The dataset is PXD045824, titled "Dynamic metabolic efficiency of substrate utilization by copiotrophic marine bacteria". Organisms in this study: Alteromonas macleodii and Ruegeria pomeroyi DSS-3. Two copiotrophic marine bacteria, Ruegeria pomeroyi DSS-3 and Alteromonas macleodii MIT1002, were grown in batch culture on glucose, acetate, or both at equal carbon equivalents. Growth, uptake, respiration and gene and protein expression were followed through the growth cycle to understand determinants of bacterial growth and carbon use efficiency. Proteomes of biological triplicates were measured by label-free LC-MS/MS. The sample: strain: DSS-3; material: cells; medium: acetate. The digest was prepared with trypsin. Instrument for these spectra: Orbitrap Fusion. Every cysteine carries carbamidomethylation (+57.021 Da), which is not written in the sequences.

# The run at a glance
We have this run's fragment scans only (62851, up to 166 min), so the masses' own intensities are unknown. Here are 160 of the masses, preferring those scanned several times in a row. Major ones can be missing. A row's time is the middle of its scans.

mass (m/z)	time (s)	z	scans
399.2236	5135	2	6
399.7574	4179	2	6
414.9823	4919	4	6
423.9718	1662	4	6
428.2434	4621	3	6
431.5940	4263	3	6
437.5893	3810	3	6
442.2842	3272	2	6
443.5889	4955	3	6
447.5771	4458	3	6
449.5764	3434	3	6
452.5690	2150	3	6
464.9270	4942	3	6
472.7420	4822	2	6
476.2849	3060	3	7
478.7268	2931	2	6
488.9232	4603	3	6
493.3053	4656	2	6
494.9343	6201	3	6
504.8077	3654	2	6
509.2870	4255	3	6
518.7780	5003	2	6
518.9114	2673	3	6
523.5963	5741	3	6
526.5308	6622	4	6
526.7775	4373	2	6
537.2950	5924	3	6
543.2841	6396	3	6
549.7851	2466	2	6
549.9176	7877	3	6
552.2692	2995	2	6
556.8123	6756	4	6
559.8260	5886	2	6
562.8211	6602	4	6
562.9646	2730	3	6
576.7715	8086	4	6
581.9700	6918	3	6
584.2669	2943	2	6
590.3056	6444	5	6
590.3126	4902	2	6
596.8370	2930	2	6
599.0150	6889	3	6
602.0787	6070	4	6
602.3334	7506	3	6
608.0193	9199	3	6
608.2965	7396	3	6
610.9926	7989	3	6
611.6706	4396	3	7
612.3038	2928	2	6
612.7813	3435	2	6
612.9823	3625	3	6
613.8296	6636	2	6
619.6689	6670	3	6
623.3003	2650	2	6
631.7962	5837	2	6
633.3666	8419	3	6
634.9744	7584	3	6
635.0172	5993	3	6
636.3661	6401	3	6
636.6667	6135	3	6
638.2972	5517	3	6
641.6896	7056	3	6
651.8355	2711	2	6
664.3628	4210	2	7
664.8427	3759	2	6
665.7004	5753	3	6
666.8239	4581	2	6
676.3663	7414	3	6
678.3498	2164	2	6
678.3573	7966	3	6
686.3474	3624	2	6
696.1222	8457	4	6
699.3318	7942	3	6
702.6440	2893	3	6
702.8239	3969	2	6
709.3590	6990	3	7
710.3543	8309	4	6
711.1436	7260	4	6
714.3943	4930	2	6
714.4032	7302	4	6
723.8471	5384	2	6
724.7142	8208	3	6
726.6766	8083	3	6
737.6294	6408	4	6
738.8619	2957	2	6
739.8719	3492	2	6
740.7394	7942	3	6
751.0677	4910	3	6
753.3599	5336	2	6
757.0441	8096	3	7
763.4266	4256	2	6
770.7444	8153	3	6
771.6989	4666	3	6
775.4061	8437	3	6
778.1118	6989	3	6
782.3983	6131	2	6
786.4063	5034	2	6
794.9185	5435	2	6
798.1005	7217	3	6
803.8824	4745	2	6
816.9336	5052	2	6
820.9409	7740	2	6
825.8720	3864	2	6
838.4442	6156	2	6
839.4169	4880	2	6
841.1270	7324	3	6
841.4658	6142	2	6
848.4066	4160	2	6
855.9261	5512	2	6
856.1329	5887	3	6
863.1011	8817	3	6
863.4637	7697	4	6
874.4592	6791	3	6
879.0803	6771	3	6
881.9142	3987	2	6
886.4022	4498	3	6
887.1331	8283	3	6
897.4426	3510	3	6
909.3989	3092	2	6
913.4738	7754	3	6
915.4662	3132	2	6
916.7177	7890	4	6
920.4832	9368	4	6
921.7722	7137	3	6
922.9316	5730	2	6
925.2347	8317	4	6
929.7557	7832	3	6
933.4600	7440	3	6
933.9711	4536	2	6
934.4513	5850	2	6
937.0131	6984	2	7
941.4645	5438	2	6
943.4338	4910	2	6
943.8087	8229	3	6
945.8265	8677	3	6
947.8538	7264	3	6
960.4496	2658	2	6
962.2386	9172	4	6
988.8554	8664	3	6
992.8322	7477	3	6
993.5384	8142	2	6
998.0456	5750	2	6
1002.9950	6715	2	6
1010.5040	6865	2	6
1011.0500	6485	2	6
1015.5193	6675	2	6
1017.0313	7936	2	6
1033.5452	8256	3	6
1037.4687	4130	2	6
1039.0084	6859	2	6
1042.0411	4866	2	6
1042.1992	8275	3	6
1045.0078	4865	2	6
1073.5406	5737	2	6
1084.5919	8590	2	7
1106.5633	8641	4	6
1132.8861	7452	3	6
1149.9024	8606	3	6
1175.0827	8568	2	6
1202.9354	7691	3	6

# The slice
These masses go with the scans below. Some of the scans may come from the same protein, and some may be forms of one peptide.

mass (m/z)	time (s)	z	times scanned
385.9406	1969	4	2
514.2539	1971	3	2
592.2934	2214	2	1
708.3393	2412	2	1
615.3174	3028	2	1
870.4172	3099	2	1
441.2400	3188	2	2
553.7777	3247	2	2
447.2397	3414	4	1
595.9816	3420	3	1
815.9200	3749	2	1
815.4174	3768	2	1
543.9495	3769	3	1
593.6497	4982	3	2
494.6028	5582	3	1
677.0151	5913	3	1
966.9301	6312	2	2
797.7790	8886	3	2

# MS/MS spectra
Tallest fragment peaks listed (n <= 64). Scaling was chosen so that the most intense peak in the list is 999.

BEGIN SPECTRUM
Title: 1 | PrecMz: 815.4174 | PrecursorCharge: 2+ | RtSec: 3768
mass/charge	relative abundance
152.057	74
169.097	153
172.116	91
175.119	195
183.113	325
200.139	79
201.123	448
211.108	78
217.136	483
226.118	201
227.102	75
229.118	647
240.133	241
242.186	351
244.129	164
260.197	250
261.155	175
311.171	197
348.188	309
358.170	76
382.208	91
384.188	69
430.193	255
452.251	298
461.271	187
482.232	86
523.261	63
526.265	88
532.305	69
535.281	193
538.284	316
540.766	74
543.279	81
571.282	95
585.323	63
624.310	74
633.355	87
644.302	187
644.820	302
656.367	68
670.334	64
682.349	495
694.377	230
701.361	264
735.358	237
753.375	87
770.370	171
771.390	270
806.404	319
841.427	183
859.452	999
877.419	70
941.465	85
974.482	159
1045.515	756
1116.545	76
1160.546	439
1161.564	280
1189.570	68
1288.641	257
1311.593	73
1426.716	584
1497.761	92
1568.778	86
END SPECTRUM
Putative peptide: EVIKDADPETALSNK (confidence 99%)
From: Aminomethyl transferase family protein (SPO0635, Q5LVR5)
Fragment ions: {"a2+": 201.123, "b2-H2O+": 211.108, "PE internal": 227.102, "b2+": 229.118, "IK internal": 242.186, "y2-NH3+": 244.129, "y2+": 261.155, "y3+": 348.188, "KDAD internal": 430.193, "y4+": 461.271, "y10++": 523.261, "y5+": 532.305, "b10-H2O++": 540.766, "b5+": 585.323, "y6+": 633.355, "y12++": 644.820, "b6+": 656.367, "y13++": 701.361, "b7-H2O+": 753.375, "b7+": 771.390, "precursor-H2O++": 806.404, "y8+": 859.452, "y9+": 974.482, "y10+": 1045.515, "y11+": 1160.546, "y12+": 1288.641}

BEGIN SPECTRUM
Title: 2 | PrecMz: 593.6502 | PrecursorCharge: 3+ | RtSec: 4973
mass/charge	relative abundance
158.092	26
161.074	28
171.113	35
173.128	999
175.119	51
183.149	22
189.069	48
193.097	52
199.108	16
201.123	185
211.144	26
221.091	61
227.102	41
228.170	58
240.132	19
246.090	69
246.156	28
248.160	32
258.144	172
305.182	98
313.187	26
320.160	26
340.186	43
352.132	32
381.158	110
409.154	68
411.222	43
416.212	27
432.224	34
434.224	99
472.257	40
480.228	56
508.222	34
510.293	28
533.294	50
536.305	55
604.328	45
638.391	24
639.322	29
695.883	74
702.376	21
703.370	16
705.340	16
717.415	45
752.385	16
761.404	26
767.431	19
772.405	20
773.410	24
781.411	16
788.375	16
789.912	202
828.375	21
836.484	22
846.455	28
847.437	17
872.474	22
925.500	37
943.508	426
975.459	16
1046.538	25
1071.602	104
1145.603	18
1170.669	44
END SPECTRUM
Putative peptide: SIGMGYVKPELAVEGTK (confidence 99%)
From: Aminomethyl transferase family protein (SPO0635, Q5LVR5)
Fragment ions: {"GM-CO internal": 161.074, "IG internal": 171.113, "a2+": 173.128, "GM internal": 189.069, "GY-CO internal": 193.097, "PE-CO internal": 199.108, "b2+": 201.123, "GY internal": 221.091, "PE internal": 227.102, "VK internal": 228.170, "b3-H2O+": 240.132, "GMG internal": 246.090, "y2+": 248.160, "b3+": 258.144, "y3+": 305.182, "GYV internal": 320.160, "PEL internal": 340.186, "MGY internal": 352.132, "GMGY internal": 409.154, "PELA internal": 411.222, "y4-H2O+": 416.212, "y4+": 434.224, "y9++": 472.257, "PELAV internal": 510.293, "y5+": 533.294, "y10++": 536.305, "y6+": 604.328, "y13++": 695.883, "y7+": 717.415, "y14++": 761.404, "y15++": 789.912, "y8+": 846.455, "y9-H2O+": 925.500, "y9+": 943.508, "y10+": 1071.602, "y11+": 1170.669}

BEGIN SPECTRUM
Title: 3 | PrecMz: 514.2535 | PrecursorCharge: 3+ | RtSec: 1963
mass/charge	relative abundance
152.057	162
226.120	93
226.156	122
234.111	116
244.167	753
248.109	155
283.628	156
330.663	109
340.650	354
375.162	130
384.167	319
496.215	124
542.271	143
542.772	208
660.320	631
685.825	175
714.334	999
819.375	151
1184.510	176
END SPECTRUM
Putative peptide: IGEGTHKEGMEQPK (confidence 90%)
From: Glucose/Sorbosone dehydrogenase domain-containing protein (SPO1940, Q5LS30)
Fragment ions: {"QP internal": 226.120, "y2-H2O+": 226.156, "y2+": 244.167, "y9++": 542.271, "y12++": 685.825, "y13++": 714.334}

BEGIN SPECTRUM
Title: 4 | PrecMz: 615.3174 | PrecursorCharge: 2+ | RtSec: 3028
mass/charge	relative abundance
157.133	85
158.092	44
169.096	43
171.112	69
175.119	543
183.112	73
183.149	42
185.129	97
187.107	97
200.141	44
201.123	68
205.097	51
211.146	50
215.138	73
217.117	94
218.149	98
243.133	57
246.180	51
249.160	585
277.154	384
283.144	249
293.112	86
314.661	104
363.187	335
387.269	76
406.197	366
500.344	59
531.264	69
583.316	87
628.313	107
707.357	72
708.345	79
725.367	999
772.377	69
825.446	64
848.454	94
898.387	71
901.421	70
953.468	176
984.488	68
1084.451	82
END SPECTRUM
Putative peptide: IYEVPPGGQGGR (confidence 99%)
From: Glucose/Sorbosone dehydrogenase domain-containing protein (SPO1940, Q5LS30)
Fragment ions: {"y1-NH3+": 158.092, "y1+": 175.119, "a2+": 249.160, "b2+": 277.154, "YE internal": 293.112, "y7++": 314.661, "y8++": 363.187, "b3+": 406.197, "y6+": 531.264, "y7+": 628.313, "y8-NH3+": 708.345, "y8+": 725.367}

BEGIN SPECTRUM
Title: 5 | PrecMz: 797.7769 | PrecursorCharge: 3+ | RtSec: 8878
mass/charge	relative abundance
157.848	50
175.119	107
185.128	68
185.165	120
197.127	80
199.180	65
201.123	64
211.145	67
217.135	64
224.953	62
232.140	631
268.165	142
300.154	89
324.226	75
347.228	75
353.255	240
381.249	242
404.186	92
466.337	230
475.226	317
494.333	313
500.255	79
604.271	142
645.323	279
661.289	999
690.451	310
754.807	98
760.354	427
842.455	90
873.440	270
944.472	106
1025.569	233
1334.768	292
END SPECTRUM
Putative peptide: LGPLLPVPFTLADLALVGEAGDGR (confidence 99%)
From: Phosphonate metabolism protein (SPO0475, Q5LW67)
Fragment ions: {"y1+": 175.119, "LA internal": 185.128, "PV internal": 197.127, "PL internal": 211.145, "y2+": 232.140, "b3+": 268.165, "LAD internal": 300.154, "PLL internal": 324.226, "a4+": 353.255, "b4+": 381.249, "y4+": 404.186, "a5+": 466.337, "y5+": 475.226, "b5+": 494.333, "y6+": 604.271, "PFTLAD internal": 645.323, "y7+": 661.289, "b7+": 690.451, "y8+": 760.354, "y9+": 873.440, "y10+": 944.472, "b13+": 1334.768}

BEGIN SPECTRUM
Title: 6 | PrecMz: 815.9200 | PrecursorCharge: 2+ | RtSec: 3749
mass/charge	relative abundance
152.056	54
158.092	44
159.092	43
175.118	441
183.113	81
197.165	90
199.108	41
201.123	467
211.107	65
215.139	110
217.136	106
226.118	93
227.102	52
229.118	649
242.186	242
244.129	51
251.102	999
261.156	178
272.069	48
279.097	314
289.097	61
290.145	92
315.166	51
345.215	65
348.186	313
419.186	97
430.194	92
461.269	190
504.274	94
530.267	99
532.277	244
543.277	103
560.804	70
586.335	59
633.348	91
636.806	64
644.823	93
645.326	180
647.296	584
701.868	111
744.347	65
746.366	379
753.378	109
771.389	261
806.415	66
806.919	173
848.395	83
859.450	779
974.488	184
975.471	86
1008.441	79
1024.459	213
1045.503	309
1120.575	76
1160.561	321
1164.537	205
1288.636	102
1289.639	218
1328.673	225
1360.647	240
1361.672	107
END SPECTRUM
Putative peptide: EVIKDADPETALSNK via the M+1 peak (confidence 99%)
From: Aminomethyl transferase family protein (SPO0635, Q5LVR5)
Fragment ions: {"a2+": 201.123, "b2-H2O+": 211.107, "b2+": 229.118, "y2-NH3+": 244.129, "y2+": 261.156, "KDA internal": 315.166, "y3+": 348.186, "KDAD internal": 430.194, "y4+": 461.269, "y6+": 633.348, "y12++": 644.823, "y12++ isotope": 645.326, "b7-H2O+": 753.378, "b7+": 771.389, "precursor-H2O++": 806.415, "precursor-NH3++": 806.919, "y8+": 859.450, "y9+": 974.488, "y10+": 1045.503, "y11+": 1160.561, "y12+": 1288.636, "y12+ isotope": 1289.639}

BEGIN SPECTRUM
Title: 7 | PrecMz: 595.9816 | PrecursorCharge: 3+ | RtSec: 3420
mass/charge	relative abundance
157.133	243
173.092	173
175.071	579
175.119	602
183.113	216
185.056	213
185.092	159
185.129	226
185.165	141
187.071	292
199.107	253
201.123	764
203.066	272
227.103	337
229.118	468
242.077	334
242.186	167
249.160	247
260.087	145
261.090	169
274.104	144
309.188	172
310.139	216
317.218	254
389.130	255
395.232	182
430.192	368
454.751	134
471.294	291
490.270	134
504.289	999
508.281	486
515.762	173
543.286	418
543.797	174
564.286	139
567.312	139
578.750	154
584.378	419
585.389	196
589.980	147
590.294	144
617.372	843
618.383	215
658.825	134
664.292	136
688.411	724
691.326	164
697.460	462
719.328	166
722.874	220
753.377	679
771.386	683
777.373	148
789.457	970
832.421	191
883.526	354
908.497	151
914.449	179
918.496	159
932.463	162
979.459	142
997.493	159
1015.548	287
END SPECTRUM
Against scan 1, this peptide measures about 156.10 Da heavier. Shared peaks include scan 1's b2+ and b7+. Shifted by that mass: scan 1's y3+ to 504.289 (y4+ here), y4+ to 617.372 (y5+ here), y5+ to 688.411 (y6+ here), y6+ to 789.457 (y7+ here), y8+ to 1015.548 (y9+ here).
Putative peptide: EVIKDADPETALSNKR (confidence 99%)
From: Aminomethyl transferase family protein (SPO0635, Q5LVR5)
Fragment ions: {"AL-CO internal": 157.133, "TA internal": 173.092, "y1+": 175.119, "AL internal": 185.129, "DA internal": 187.071, "PE-CO internal": 199.107, "a2+": 201.123, "PE internal": 227.103, "b2+": 229.118, "IK internal": 242.186, "y5++": 309.188, "y7++": 395.232, "KDAD internal": 430.192, "y4+": 504.289, "y9++": 508.281, "b5-H2O+": 567.312, "precursor-H2O+++": 589.980, "y5+": 617.372, "y12++": 658.825, "y6+": 688.411, "y13++": 722.874, "b7-H2O+": 753.377, "b7+": 771.386, "y7+": 789.457, "y8+": 918.496, "b9+": 997.493, "y9+": 1015.548}

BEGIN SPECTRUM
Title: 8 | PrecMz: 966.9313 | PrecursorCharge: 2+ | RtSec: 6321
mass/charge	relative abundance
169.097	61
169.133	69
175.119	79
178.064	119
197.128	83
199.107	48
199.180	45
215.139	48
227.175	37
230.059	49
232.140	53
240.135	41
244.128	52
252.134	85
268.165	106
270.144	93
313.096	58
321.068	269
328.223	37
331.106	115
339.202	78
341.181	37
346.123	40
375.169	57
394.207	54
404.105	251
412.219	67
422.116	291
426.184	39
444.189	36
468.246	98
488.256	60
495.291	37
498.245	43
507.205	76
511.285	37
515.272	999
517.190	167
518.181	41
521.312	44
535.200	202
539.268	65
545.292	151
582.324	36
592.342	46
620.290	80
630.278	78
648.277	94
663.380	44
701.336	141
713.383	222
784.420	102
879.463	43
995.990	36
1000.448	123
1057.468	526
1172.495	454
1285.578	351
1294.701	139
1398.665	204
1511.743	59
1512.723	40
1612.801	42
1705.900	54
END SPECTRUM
Putative peptide: CCTLLIDGPSDADPWGR (confidence 99%)
From: Aminomethyl transferase family protein (SPO0635, Q5LVR5)
Fragment ions: {"y1+": 175.119, "TL-H2O internal": 197.128, "LL-CO internal": 199.180, "TL internal": 215.139, "LL internal": 227.175, "y2+": 232.140, "b2+": 321.068, "TLL internal": 328.223, "CTL internal": 375.169, "b3-H2O+": 404.105, "b3+": 422.116, "CTLL internal": 488.256, "y4-NH3+": 498.245, "a4+": 507.205, "y4+": 515.272, "b4-H2O+": 517.190, "b4+": 535.200, "a5+": 620.290, "b5-H2O+": 630.278, "b5+": 648.277, "y6+": 701.336, "y9+": 1000.448, "y10+": 1057.468, "y11+": 1172.495, "y12+": 1285.578, "y13+": 1398.665, "y14+": 1511.743, "y15+": 1612.801}

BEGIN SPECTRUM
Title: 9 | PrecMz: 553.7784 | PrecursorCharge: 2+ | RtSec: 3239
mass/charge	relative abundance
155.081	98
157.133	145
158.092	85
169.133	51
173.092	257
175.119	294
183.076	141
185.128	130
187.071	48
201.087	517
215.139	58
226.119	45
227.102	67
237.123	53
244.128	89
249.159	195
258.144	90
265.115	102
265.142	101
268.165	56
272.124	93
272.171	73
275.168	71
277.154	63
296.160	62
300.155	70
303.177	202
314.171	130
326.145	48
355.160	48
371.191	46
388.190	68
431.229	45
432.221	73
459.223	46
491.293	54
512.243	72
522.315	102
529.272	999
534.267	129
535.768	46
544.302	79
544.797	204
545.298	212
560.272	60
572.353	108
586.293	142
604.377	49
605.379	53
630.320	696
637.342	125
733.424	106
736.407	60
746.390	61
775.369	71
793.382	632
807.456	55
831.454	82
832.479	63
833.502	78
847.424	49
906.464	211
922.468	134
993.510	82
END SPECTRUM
Putative peptide: EALYTPEGAR (confidence 99%)
From: Aminomethyl transferase family protein (SPO0635, Q5LVR5)
Fragment ions: {"y1-NH3+": 158.092, "a2+": 173.092, "y1+": 175.119, "b2-H2O+": 183.076, "EG internal": 187.071, "b2+": 201.087, "PE internal": 227.102, "LY-CO internal": 249.159, "y5++": 265.142, "LY internal": 277.154, "b3-H2O+": 296.160, "y3+": 303.177, "b3+": 314.171, "PEGA internal": 355.160, "y7-H2O++": 388.190, "y4+": 432.221, "b4-H2O+": 459.223, "y5-NH3+": 512.243, "y5+": 529.272, "b5-H2O+": 560.272, "y6+": 630.320, "y7-H2O+": 775.369, "y7+": 793.382, "y8+": 906.464}
Looks chimeric with: IADAVDLHPR, charge 2, m/z 553.80; its peaks: b2+ 185.128, y2+ 272.171, b3+ 300.155, b4+ 371.191, y4+ 522.315, y5+ 637.342, y6+ 736.407, y8+ 922.468, y9+ 993.510

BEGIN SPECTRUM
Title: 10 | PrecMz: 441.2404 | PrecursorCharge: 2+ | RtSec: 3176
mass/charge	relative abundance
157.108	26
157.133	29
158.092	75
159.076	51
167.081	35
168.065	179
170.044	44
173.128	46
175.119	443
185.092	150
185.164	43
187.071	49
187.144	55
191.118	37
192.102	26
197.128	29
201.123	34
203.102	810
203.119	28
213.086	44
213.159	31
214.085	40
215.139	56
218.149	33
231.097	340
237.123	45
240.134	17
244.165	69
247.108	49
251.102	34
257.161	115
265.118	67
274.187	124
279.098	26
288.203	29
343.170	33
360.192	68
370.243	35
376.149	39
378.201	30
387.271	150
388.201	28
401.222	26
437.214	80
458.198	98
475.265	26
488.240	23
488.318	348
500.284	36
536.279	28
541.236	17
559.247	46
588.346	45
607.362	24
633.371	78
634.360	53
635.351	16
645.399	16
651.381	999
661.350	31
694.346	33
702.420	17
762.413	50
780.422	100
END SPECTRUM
Putative peptide: TEYTIVR (confidence 99%)
From: Aminomethyl transferase family protein (SPO0635, Q5LVR5)
Fragment ions: {"y1-H2O+": 157.108, "y1-NH3+": 158.092, "y1+": 175.119, "IV-CO internal": 185.164, "TI-CO internal": 187.144, "TI-H2O internal": 197.128, "a2+": 203.102, "b2-H2O+": 213.086, "IV internal": 213.159, "TI internal": 215.139, "b2+": 231.097, "YT-CO internal": 237.123, "YT-H2O internal": 247.108, "y2-NH3+": 257.161, "YT internal": 265.118, "y2+": 274.187, "YTI-H2O internal": 360.192, "y3-NH3+": 370.243, "b3-H2O+": 376.149, "YTI internal": 378.201, "y3+": 387.271, "y4+": 488.318, "y5-H2O+": 633.371, "y5-NH3+": 634.360, "y5+": 651.381, "y6-H2O+": 762.413, "y6+": 780.422}

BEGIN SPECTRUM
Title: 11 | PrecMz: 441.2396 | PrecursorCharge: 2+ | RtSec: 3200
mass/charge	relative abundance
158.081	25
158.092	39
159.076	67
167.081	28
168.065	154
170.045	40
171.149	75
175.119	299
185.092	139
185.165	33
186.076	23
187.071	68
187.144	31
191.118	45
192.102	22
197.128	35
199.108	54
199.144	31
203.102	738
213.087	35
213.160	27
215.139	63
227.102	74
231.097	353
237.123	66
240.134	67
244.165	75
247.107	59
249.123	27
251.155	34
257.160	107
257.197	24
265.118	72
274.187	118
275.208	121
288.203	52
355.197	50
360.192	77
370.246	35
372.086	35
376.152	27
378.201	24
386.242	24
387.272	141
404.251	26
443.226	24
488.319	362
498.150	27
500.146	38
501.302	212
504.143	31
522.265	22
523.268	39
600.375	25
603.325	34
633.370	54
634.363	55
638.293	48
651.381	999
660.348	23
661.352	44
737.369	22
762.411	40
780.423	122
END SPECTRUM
Same precursor as scan 10 and at about the same time. Recurring here: scan 10's b2+, y1+, y2+, y3+, y4+, y5+ and y6+.
Putative peptide: TEYTIVR (confidence 99%)
From: Aminomethyl transferase family protein (SPO0635, Q5LVR5)
Fragment ions: {"y1-NH3+": 158.092, "y1+": 175.119, "IV-CO internal": 185.165, "TI-CO internal": 187.144, "TI-H2O internal": 197.128, "a2+": 203.102, "b2-H2O+": 213.087, "IV internal": 213.160, "TI internal": 215.139, "b2+": 231.097, "YT-CO internal": 237.123, "YT-H2O internal": 247.107, "y2-NH3+": 257.160, "YT internal": 265.118, "y2+": 274.187, "YTI-H2O internal": 360.192, "y3-NH3+": 370.246, "b3-H2O+": 376.152, "YTI internal": 378.201, "y3+": 387.272, "y4+": 488.319, "y5-H2O+": 633.370, "y5+": 651.381, "y6-H2O+": 762.411, "y6+": 780.423}

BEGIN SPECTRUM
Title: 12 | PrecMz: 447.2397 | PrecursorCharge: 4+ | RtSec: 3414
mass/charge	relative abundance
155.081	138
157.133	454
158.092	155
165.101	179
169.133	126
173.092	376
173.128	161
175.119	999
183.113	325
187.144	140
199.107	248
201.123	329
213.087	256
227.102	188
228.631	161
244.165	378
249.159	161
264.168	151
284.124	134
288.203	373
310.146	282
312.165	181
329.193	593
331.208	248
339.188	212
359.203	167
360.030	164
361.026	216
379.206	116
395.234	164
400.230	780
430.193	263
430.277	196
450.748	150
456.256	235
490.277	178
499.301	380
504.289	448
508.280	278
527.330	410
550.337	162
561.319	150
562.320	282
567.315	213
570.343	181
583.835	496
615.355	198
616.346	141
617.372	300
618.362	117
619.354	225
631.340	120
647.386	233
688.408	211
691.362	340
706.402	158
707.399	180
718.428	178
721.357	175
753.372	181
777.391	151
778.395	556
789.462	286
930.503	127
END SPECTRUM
The same neutral mass as scan 7, in a different charge state and at about the same time. Recurring here: that scan's y1+, y4+, y5+, y6+, y7+, y7++ and y9++.
Putative peptide: EVIKDADPETALSNKR (confidence 90%)
From: Aminomethyl transferase family protein (SPO0635, Q5LVR5)
Fragment ions: {"y1-NH3+": 158.092, "y1+": 175.119, "a2+": 201.123, "ADP internal": 284.124, "y9+++": 339.188, "y7++": 395.234, "y3-NH3+": 400.230, "KDAD internal": 430.193, "y8-H2O++": 450.748, "y4+": 504.289, "y9++": 508.280, "b5-H2O+": 567.315, "y5+": 617.372, "y6+": 688.408, "b7-H2O+": 753.372, "y7+": 789.462}

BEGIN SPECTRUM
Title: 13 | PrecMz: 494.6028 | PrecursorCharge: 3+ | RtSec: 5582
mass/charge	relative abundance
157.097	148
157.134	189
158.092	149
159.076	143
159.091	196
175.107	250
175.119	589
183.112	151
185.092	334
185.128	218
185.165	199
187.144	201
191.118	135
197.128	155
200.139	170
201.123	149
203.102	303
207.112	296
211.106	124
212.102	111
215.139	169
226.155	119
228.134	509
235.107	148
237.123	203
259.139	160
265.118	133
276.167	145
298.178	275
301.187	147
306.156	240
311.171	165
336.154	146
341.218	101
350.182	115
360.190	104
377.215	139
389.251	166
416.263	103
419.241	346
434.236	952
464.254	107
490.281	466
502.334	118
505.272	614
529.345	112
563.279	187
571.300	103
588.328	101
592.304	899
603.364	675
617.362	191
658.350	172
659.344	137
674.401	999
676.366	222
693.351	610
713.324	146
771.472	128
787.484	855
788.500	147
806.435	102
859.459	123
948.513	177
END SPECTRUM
Putative peptide: INLTYALTSAGTTR (confidence 99%)
From: Aminomethyl transferase family protein (SPO0635, Q5LVR5)
Fragment ions: {"y1-NH3+": 158.092, "y1+": 175.119, "a2+": 200.139, "b2-NH3+": 211.106, "b2+": 228.134, "y2-NH3+": 259.139, "y2+": 276.167, "TYA internal": 336.154, "b3+": 341.218, "y3-NH3+": 360.190, "y3+": 377.215, "y4+": 434.236, "y5+": 505.272, "y11++": 571.300, "y6+": 592.304, "b6-H2O+": 658.350, "b6-NH3+": 659.344, "b6+": 676.366, "y7+": 693.351, "y8+": 806.435, "y9-H2O+": 859.459}
Looks chimeric with: IPAHLPAYDILTR, charge 3, m/z 493.95; its peaks: y3+ 389.251, b4+ 419.241, y4+ 502.334, y5+ 617.362, y8+ 948.513

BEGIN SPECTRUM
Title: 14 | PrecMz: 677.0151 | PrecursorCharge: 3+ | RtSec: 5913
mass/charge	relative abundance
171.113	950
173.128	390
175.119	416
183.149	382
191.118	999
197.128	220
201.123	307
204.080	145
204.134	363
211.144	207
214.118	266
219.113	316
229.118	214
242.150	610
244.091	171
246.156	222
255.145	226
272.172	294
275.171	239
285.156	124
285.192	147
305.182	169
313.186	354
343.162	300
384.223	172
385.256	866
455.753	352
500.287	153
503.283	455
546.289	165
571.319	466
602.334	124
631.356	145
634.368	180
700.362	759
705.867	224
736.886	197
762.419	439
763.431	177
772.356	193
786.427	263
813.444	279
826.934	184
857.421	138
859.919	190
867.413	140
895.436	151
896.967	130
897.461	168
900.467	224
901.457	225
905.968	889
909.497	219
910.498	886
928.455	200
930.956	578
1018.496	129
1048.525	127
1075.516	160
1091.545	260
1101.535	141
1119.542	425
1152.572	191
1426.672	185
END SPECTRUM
Putative peptide: AFGTELGRDATPLEADLPR (confidence 99%)
From: Aminomethyl transferase family protein (SPO0635, Q5LVR5)
Fragment ions: {"LG internal": 171.113, "y1+": 175.119, "PL-CO internal": 183.149, "a2+": 191.118, "DL-CO internal": 201.123, "PL internal": 211.144, "b2+": 219.113, "DL internal": 229.118, "y2-NH3+": 255.145, "y2+": 272.172, "y3+": 385.256, "y8++": 455.753, "y4+": 500.287, "y5+": 571.319, "y6+": 700.362, "y13++": 705.867, "y14++": 762.419, "y7+": 813.444, "y15++": 826.934, "y17-H2O++": 896.967, "y17-NH3++": 897.461, "y17++": 905.968, "y8+": 910.498, "b10+": 1018.496, "a11+": 1091.545, "b11-H2O+": 1101.535, "b11+": 1119.542}

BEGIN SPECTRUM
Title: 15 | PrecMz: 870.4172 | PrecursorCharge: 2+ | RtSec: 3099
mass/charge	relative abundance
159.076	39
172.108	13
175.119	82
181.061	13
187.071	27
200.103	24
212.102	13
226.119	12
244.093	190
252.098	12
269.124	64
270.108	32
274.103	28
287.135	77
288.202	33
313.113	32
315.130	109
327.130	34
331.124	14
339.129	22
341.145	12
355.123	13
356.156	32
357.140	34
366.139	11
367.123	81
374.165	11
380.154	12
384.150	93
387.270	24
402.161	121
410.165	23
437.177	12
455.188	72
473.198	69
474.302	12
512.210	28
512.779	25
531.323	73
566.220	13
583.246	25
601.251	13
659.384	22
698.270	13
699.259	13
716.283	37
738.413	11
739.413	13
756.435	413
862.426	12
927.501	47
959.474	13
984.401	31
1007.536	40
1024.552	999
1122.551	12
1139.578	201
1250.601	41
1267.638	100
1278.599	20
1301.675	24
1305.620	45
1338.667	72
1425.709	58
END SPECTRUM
Putative peptide: GADASAQDPGNPQGSVIR (confidence 99%)
From: Glucose/Sorbosone dehydrogenase domain-containing protein (SPO1940, Q5LS30)
Fragment ions: {"AS internal": 159.076, "AQ-CO internal": 172.108, "y1+": 175.119, "AD internal": 187.071, "AQ internal": 200.103, "NP internal": 212.102, "PQ internal": 226.119, "b3+": 244.093, "PGN internal": 269.124, "DPG internal": 270.108, "DAS internal": 274.103, "a4+": 287.135, "y2+": 288.202, "b4+": 315.130, "QDP internal": 341.145, "a5+": 374.165, "b5-H2O+": 384.150, "y3+": 387.270, "b5+": 402.161, "b6-H2O+": 455.188, "b6+": 473.198, "y4+": 474.302, "y10++": 512.779, "y5+": 531.323, "b7-H2O+": 583.246, "b7+": 601.251, "y6+": 659.384, "b8-H2O+": 698.270, "b8-NH3+": 699.259, "b8+": 716.283, "y7-NH3+": 739.413, "y7+": 756.435, "y9+": 927.501, "b11+": 984.401, "y10+": 1024.552, "y11-NH3+": 1122.551, "y11+": 1139.578, "y12-NH3+": 1250.601, "y12+": 1267.638, "y13+": 1338.667, "y14+": 1425.709}

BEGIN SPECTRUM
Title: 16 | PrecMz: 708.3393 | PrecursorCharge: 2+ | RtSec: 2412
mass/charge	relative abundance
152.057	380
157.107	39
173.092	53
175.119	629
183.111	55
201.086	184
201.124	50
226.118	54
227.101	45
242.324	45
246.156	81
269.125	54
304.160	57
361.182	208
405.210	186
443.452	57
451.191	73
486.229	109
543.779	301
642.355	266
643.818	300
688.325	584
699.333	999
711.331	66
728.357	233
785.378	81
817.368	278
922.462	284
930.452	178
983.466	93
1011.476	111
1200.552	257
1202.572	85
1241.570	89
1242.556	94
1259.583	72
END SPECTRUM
Putative peptide: EAERIEGPETER (confidence 99%)
From: Glucose/Sorbosone dehydrogenase domain-containing protein (SPO1940, Q5LS30)
Fragment ions: {"y1-H2O+": 157.107, "a2+": 173.092, "y1+": 175.119, "b2+": 201.086, "PE internal": 227.101, "y2+": 304.160, "y3+": 405.210, "b4+": 486.229, "y9++": 543.779, "y11++": 643.818, "y6+": 688.325, "precursor-H2O++": 699.333, "b6-NH3+": 711.331, "b6+": 728.357, "b7+": 785.378, "y7+": 817.368, "y8+": 930.452, "b9+": 1011.476, "b11+": 1241.570}

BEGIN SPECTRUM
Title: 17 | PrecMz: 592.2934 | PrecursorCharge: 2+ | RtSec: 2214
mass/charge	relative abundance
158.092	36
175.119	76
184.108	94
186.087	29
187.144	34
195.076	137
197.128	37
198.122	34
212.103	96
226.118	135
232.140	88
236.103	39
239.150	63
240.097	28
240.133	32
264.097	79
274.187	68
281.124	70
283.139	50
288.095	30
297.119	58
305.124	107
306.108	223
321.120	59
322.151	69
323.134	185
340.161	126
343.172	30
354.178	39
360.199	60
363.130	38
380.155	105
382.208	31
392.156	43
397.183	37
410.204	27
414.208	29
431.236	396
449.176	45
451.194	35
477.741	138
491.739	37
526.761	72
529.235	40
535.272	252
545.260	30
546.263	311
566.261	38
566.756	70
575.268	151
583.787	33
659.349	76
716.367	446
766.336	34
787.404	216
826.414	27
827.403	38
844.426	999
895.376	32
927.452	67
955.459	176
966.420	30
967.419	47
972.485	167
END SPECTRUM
Putative peptide: NPQGAGLDAQGR (confidence 99%)
From: Glucose/Sorbosone dehydrogenase domain-containing protein (SPO1940, Q5LS30)
Fragment ions: {"y1-NH3+": 158.092, "y1+": 175.119, "a2+": 184.108, "QG internal": 186.087, "b2-NH3+": 195.076, "PQ-CO internal": 198.122, "b2+": 212.103, "PQ internal": 226.118, "y2+": 232.140, "PQG internal": 283.139, "b3-H2O+": 322.151, "b3-NH3+": 323.134, "b3+": 340.161, "y3-NH3+": 343.172, "PQGA internal": 354.178, "y3+": 360.199, "b4-NH3+": 380.155, "b4+": 397.183, "y4-NH3+": 414.208, "y4+": 431.236, "b5-NH3+": 451.194, "y10-H2O++": 477.741, "y11-NH3++": 526.761, "y5-NH3+": 529.235, "y11++": 535.272, "y5+": 546.263, "y6+": 659.349, "y7+": 716.367, "y8+": 787.404, "y9-H2O+": 826.414, "y9-NH3+": 827.403, "y9+": 844.426, "y10-NH3+": 955.459, "y10+": 972.485}

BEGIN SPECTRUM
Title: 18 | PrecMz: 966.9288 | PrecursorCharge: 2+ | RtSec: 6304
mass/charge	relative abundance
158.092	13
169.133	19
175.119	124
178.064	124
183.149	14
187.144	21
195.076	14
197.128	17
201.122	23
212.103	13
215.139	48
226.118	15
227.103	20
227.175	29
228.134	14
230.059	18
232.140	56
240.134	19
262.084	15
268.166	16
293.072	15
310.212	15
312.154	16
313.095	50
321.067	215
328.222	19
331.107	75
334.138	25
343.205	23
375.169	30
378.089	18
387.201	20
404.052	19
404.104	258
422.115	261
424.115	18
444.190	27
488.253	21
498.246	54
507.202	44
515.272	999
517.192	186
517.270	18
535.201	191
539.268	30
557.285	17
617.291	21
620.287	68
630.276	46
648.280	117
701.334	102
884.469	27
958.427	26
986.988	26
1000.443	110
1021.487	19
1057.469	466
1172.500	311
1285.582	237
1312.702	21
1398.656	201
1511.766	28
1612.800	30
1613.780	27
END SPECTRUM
Same precursor as scan 8 and at about the same time. Recurring here: scan 8's y6+, y9+, y10+, y11+, y12+, y13+, y14+ and y15+.
Putative peptide: CCTLLIDGPSDADPWGR (confidence 99%)
From: Aminomethyl transferase family protein (SPO0635, Q5LVR5)
Fragment ions: {"y1-NH3+": 158.092, "y1+": 175.119, "TL-CO internal": 187.144, "TL-H2O internal": 197.128, "TL internal": 215.139, "LL internal": 227.175, "y2+": 232.140, "CT internal": 262.084, "a2+": 293.072, "TLL-H2O internal": 310.212, "b2+": 321.067, "TLL internal": 328.222, "CTL internal": 375.169, "b3-H2O+": 404.104, "b3+": 422.115, "CTLL internal": 488.253, "y4-NH3+": 498.246, "a4+": 507.202, "y4+": 515.272, "b4-H2O+": 517.192, "b4+": 535.201, "a5+": 620.287, "b5-H2O+": 630.276, "b5+": 648.280, "y6+": 701.334, "precursor-NH3++": 958.427, "y9+": 1000.443, "y10+": 1057.469, "y11+": 1172.500, "y12+": 1285.582, "y13+": 1398.656, "y14+": 1511.766, "y15+": 1612.800}

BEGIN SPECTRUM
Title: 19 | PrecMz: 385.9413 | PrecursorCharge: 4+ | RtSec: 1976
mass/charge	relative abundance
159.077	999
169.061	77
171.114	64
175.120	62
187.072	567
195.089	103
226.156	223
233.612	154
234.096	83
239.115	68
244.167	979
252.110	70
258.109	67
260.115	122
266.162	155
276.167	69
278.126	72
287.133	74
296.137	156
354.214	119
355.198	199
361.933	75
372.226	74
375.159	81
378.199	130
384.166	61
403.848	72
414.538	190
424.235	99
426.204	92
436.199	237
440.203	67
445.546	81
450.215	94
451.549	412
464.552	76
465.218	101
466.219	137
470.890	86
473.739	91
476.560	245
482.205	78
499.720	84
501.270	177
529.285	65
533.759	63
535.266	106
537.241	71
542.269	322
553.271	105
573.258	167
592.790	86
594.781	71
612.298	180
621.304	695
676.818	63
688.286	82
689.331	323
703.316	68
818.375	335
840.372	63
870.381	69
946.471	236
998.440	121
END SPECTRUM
Putative peptide: IGEGTHKEGMEQPK (confidence 99%)
From: Glucose/Sorbosone dehydrogenase domain-containing protein (SPO1940, Q5LS30)
Fragment ions: {"GT internal": 159.077, "GE-H2O internal": 169.061, "b2+": 171.114, "GE internal": 187.072, "y2-H2O+": 226.156, "TH internal": 239.115, "y2+": 244.167, "EQ internal": 258.109, "HK internal": 266.162, "GTH-H2O internal": 278.126, "GTH internal": 296.137, "y3-H2O+": 354.214, "y3-NH3+": 355.198, "y3+": 372.226, "y11+++": 414.538, "GTHK internal": 424.235, "y8++": 473.739, "y13+++": 476.560, "y4+": 501.270, "y9-NH3++": 533.759, "y9++": 542.269, "y10++": 592.790, "y11-H2O++": 612.298, "y11++": 621.304, "y12-H2O++": 676.818, "y6+": 689.331, "y7+": 818.375, "y8+": 946.471}

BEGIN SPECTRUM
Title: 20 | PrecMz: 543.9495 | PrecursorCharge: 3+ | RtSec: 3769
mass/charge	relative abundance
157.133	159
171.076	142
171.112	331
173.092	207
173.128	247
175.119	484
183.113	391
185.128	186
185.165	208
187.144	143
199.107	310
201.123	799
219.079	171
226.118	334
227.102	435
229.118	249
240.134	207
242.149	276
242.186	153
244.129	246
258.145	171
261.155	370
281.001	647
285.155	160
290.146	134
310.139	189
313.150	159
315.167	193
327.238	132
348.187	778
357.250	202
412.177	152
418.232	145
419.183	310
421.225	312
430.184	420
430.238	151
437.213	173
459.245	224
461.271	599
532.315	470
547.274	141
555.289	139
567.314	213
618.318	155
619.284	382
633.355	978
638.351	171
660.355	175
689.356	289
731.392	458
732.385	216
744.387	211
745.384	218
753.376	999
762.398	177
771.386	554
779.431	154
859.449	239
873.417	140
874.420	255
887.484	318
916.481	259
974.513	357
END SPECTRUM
The same neutral mass as scan 1, at another charge and at about the same time. Recurring here: that scan's b2+, b7+, y2+, y3+, y4+, y6+ and y8+.
Putative peptide: EVIKDADPETALSNK (confidence 99%)
From: Aminomethyl transferase family protein (SPO0635, Q5LVR5)
Fragment ions: {"AL-CO internal": 157.133, "TA internal": 173.092, "AL internal": 185.128, "PE-CO internal": 199.107, "a2+": 201.123, "PE internal": 227.102, "b2+": 229.118, "IK internal": 242.186, "y2-NH3+": 244.129, "y5-NH3++": 258.145, "y2+": 261.155, "KDA internal": 315.167, "y3+": 348.187, "y8-H2O++": 421.225, "y4+": 461.271, "b5-H2O+": 567.314, "y6+": 633.355, "b6-H2O+": 638.351, "y7-H2O+": 744.387, "b7-H2O+": 753.376, "y7+": 762.398, "b7+": 771.386, "y8+": 859.449}
Looks chimeric with: LSGVALEAAEK, charge 2, m/z 544.30; its peaks: y4+ 418.232, y5+ 547.274, y6+ 660.355, y7+ 731.392, y9+ 887.484, y10+ 974.513

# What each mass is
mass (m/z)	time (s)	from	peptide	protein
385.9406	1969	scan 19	IGEGTHKEGMEQPK	Glucose/Sorbosone dehydrogenase domain-containing protein (Q5LS30)
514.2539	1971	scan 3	IGEGTHKEGMEQPK	Glucose/Sorbosone dehydrogenase domain-containing protein (Q5LS30)
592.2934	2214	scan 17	NPQGAGLDAQGR	Glucose/Sorbosone dehydrogenase domain-containing protein (Q5LS30)
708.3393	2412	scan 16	EAERIEGPETER	Glucose/Sorbosone dehydrogenase domain-containing protein (Q5LS30)
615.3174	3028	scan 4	IYEVPPGGQGGR	Glucose/Sorbosone dehydrogenase domain-containing protein (Q5LS30)
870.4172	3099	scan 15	GADASAQDPGNPQGSVIR	Glucose/Sorbosone dehydrogenase domain-containing protein (Q5LS30)
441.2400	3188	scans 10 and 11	TEYTIVR	Aminomethyl transferase family protein (Q5LVR5)
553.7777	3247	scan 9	EALYTPEGAR	Aminomethyl transferase family protein (Q5LVR5)
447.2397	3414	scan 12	EVIKDADPETALSNKR	Aminomethyl transferase family protein (Q5LVR5)
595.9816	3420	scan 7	EVIKDADPETALSNKR	Aminomethyl transferase family protein (Q5LVR5)
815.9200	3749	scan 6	EVIKDADPETALSNK via the M+1 peak	Aminomethyl transferase family protein (Q5LVR5)
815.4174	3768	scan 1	EVIKDADPETALSNK	Aminomethyl transferase family protein (Q5LVR5)
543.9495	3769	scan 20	EVIKDADPETALSNK	Aminomethyl transferase family protein (Q5LVR5)
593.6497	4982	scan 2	SIGMGYVKPELAVEGTK	Aminomethyl transferase family protein (Q5LVR5)
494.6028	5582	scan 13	INLTYALTSAGTTR	Aminomethyl transferase family protein (Q5LVR5)
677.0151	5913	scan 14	AFGTELGRDATPLEADLPR	Aminomethyl transferase family protein (Q5LVR5)
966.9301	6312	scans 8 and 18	CCTLLIDGPSDADPWGR	Aminomethyl transferase family protein (Q5LVR5)
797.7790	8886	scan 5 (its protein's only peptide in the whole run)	LGPLLPVPFTLADLALVGEAGDGR	Phosphonate metabolism protein (Q5LW67) (rests on one peptide)

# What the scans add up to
- Scans 1, 2, 6, 7, 8, 9, 10, 11, 12, 13, 14, 18 and 20: 8 peptides of Aminomethyl transferase family protein (SPO0635, Q5LVR5). These scans cover residues 536-556, 617-632, 705-723, 746-772 and 788-804 of its 835 residues.
- Scans 3, 4, 15, 16, 17 and 19: 5 peptides of Glucose/Sorbosone dehydrogenase domain-containing protein (SPO1940, Q5LS30). These scans cover residues 140-151, 173-190, 220-231, 270-283 and 330-341 of its 370 residues.